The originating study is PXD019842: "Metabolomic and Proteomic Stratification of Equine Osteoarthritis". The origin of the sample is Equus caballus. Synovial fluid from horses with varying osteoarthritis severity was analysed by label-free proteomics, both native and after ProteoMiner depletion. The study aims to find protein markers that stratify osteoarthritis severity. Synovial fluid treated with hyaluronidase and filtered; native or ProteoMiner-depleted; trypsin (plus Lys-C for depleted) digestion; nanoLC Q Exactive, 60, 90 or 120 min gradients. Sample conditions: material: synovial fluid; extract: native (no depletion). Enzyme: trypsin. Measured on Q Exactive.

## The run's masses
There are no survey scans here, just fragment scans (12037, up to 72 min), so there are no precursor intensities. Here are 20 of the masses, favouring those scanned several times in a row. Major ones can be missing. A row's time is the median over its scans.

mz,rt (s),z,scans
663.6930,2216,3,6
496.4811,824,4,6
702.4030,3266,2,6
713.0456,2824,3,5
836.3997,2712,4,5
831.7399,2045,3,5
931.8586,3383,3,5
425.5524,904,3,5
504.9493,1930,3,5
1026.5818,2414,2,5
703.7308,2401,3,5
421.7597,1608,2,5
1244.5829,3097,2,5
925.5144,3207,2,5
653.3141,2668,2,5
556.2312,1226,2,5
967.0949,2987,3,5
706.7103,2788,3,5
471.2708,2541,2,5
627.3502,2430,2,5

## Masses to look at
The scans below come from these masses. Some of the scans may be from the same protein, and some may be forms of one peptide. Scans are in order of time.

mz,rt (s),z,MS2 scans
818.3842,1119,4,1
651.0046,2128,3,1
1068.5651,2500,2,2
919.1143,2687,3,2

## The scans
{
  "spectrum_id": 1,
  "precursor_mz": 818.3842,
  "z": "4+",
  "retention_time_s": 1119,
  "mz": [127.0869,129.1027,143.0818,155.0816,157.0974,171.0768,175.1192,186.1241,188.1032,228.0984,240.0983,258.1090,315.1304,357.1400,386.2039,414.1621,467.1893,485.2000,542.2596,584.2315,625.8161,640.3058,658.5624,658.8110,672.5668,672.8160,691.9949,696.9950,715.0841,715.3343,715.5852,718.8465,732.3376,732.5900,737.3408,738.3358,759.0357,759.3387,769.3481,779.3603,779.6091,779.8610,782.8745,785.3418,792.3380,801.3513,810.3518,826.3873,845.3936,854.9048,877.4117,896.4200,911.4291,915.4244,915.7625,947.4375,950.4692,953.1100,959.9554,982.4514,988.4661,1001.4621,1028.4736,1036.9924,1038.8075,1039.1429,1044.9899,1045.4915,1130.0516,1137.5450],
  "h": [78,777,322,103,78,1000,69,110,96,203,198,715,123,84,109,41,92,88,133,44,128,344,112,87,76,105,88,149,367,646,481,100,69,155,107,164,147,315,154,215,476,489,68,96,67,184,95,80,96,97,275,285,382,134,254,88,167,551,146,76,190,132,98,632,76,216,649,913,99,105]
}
Potential peptides: {"GVP[Oxidation]GSP[Oxidation]GGPGSDGKP[Oxidation]GPP[Oxidation]GSQGESGRP[Oxidation]GPP[Oxidation]GPSGPR": "about even, 50%", "anything else": "about even, 50%"}
What each peak is:
- a_2, 129.1027
- b_2, 157.0974
- y_1, 175.1192
- int P[Oxidation]GG, 228.0984
- int P[Oxidation]GS-18, 240.0983
- int P[Oxidation]GS, 258.1090
- int QGE, 315.1304
- int PGSD, 357.1400
- int PGSDG, 414.1621
- int P[Oxidation]GSP[Oxidation]GG, 485.2000
- int PGSDGK, 542.2596
- y_13(2+), 625.8161
- y_20(3+), 640.3058
- y_22(3+), 696.9950
- y_15(2+), 718.8465
- b_9, 738.3358
- y_34(4+), 779.3603
- y_34(4+) M+1, 779.6091
- y_34(4+) M+2, 779.8610
- y_16(2+), 782.8745
- y_17(2+), 826.3873
- y_18(2+), 854.9048
- y_28(3+), 877.4117
- y_29(3+), 896.4200
- y_19(2+), 911.4291
- y_30(3+), 915.4244
- y_30(3+) M+1, 915.7625
- y_10, 950.4692
- y_31(3+), 953.1100
- y_20(2+), 959.9554
- y_21(2+), 988.4661
- y_34(3+), 1038.8075
- y_34(3+) M+1, 1039.1429
- y_22(2+), 1044.9899
- y_22(2+) M+1, 1045.4915
- y_24(2+), 1137.5450

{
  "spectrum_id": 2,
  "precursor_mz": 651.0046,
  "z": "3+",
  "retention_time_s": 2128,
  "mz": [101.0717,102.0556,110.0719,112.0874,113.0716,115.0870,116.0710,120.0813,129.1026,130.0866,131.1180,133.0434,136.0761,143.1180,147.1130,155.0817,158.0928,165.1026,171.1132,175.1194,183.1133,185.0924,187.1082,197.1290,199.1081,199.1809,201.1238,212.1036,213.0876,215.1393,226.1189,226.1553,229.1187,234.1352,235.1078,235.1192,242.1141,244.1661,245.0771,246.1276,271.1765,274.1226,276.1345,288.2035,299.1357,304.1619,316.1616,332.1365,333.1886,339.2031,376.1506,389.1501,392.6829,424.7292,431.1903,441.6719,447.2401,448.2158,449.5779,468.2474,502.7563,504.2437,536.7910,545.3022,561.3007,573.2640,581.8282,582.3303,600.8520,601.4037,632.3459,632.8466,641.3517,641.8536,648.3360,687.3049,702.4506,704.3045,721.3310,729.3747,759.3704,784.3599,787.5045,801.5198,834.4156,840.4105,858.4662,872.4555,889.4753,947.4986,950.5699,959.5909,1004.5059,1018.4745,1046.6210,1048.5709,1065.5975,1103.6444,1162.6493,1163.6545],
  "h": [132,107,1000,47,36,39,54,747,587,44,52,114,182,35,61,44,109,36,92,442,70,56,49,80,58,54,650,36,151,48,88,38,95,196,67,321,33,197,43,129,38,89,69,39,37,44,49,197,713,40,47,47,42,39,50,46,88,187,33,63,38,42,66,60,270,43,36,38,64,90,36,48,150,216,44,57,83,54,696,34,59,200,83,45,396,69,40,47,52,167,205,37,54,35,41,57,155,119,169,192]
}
Potential peptides: {"N[Deamidated]LKKEDFQLLC[Carbamidomethyl]LDGTR": "almost certain, 98%"}
What each peak is:
- immonium Q, 101.0717
- immonium E, 102.0556
- immonium R-17, 112.0874
- immonium F, 120.0813
- immonium C(cam), 133.0434
- y_1-17, 158.0928
- y_1, 175.1194
- a_2, 201.1238
- b_2, 229.1187
- y_3-17, 316.1616
- y_3, 333.1886
- b_3-18, 339.2031
- int C[Carbamidomethyl]LD, 389.1501
- y_4-17, 431.1903
- y_4, 448.2158
- b_8(2+), 502.7563
- int DFQL, 504.2437
- y_5, 561.3007
- y_6-17, 704.3045
- y_6, 721.3310
- b_6, 729.3747
- y_7, 834.4156
- y_8, 947.4986
- b_8, 1004.5059

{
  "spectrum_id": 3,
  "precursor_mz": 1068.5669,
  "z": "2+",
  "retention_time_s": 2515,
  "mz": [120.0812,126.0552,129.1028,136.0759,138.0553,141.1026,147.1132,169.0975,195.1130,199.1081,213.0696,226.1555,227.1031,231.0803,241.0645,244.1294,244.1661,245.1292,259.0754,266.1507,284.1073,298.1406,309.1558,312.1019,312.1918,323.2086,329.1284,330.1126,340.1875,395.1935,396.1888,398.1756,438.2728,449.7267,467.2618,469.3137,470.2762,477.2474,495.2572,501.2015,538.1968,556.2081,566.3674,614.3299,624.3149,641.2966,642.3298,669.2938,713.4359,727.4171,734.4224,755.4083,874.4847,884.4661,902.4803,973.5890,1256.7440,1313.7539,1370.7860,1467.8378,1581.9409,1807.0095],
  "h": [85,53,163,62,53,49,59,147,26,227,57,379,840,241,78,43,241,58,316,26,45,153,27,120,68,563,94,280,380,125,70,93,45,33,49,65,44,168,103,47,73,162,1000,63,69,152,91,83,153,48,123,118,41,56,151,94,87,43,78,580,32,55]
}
Potential peptides: no reliable match

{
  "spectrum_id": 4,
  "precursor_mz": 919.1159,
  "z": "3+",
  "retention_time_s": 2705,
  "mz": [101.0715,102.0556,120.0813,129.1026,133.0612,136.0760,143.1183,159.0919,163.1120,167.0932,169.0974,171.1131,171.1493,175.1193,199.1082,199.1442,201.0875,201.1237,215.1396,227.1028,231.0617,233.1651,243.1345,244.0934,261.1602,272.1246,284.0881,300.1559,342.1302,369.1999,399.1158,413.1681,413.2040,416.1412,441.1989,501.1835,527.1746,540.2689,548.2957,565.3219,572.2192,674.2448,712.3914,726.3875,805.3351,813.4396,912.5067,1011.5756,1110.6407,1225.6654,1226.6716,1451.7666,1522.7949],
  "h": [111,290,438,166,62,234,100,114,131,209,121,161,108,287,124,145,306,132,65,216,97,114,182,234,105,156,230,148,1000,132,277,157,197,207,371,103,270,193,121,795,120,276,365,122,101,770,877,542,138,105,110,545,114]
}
Potential peptides: {"EGDDQFLEVAEAPEDVVVTFPVH[Carbamidomethyl]R": "highly likely, 90%"}
What each peak is:
- immonium Q, 101.0715
- a_1, 102.0556
- immonium F, 120.0813
- int VA-28, 143.1183
- int AP, 169.0974
- int VA, 171.1131
- int VV-28, 171.1493
- y_1, 175.1193
- int PE-28, 199.1082
- int VV, 199.1442
- int AE, 201.0875
- int VT, 201.1237
- int LE-28, 215.1396
- int PE, 227.1028
- int DD, 231.0617
- int FL-28, 233.1651
- int LE, 243.1345
- int DQ, 244.0934
- int FL, 261.1602
- int AEA, 272.1246
- b_3-18, 284.0881
- int EVA, 300.1559
- int PED, 342.1302
- y_2, 369.1999
- b_4-18, 399.1158
- int APED, 413.1681
- int GDDQ, 416.1412
- int PEDV, 441.1989
- b_5-18, 527.1746
- int PEDVV, 540.2689
- y_4-17, 548.2957
- y_4, 565.3219
- b_6-18, 674.2448
- y_5, 712.3914
- y_12(2+), 726.3875
- b_7, 805.3351
- y_6, 813.4396
- y_7, 912.5067
- y_8, 1011.5756
- y_9, 1110.6407
- y_10, 1225.6654
- y_10 M+1, 1226.6716
- y_12, 1451.7666
- y_13, 1522.7949

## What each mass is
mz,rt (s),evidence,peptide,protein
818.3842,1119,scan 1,GVP[Oxidation]GSP[Oxidation]GGPGSDGKP[Oxidation]GPP[Oxidation]GSQGESGRP[Oxidation]GPP[Oxidation]GPSGPR (uncertain),"COL3A1, if the peptide is right"
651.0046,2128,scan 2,N[Deamidated]LKKEDFQLLC[Carbamidomethyl]LDGTR,Transferrin (F6PKE1)
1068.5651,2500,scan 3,not assigned,-
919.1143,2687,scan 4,EGDDQFLEVAEAPEDVVVTFPVH[Carbamidomethyl]R,A1BG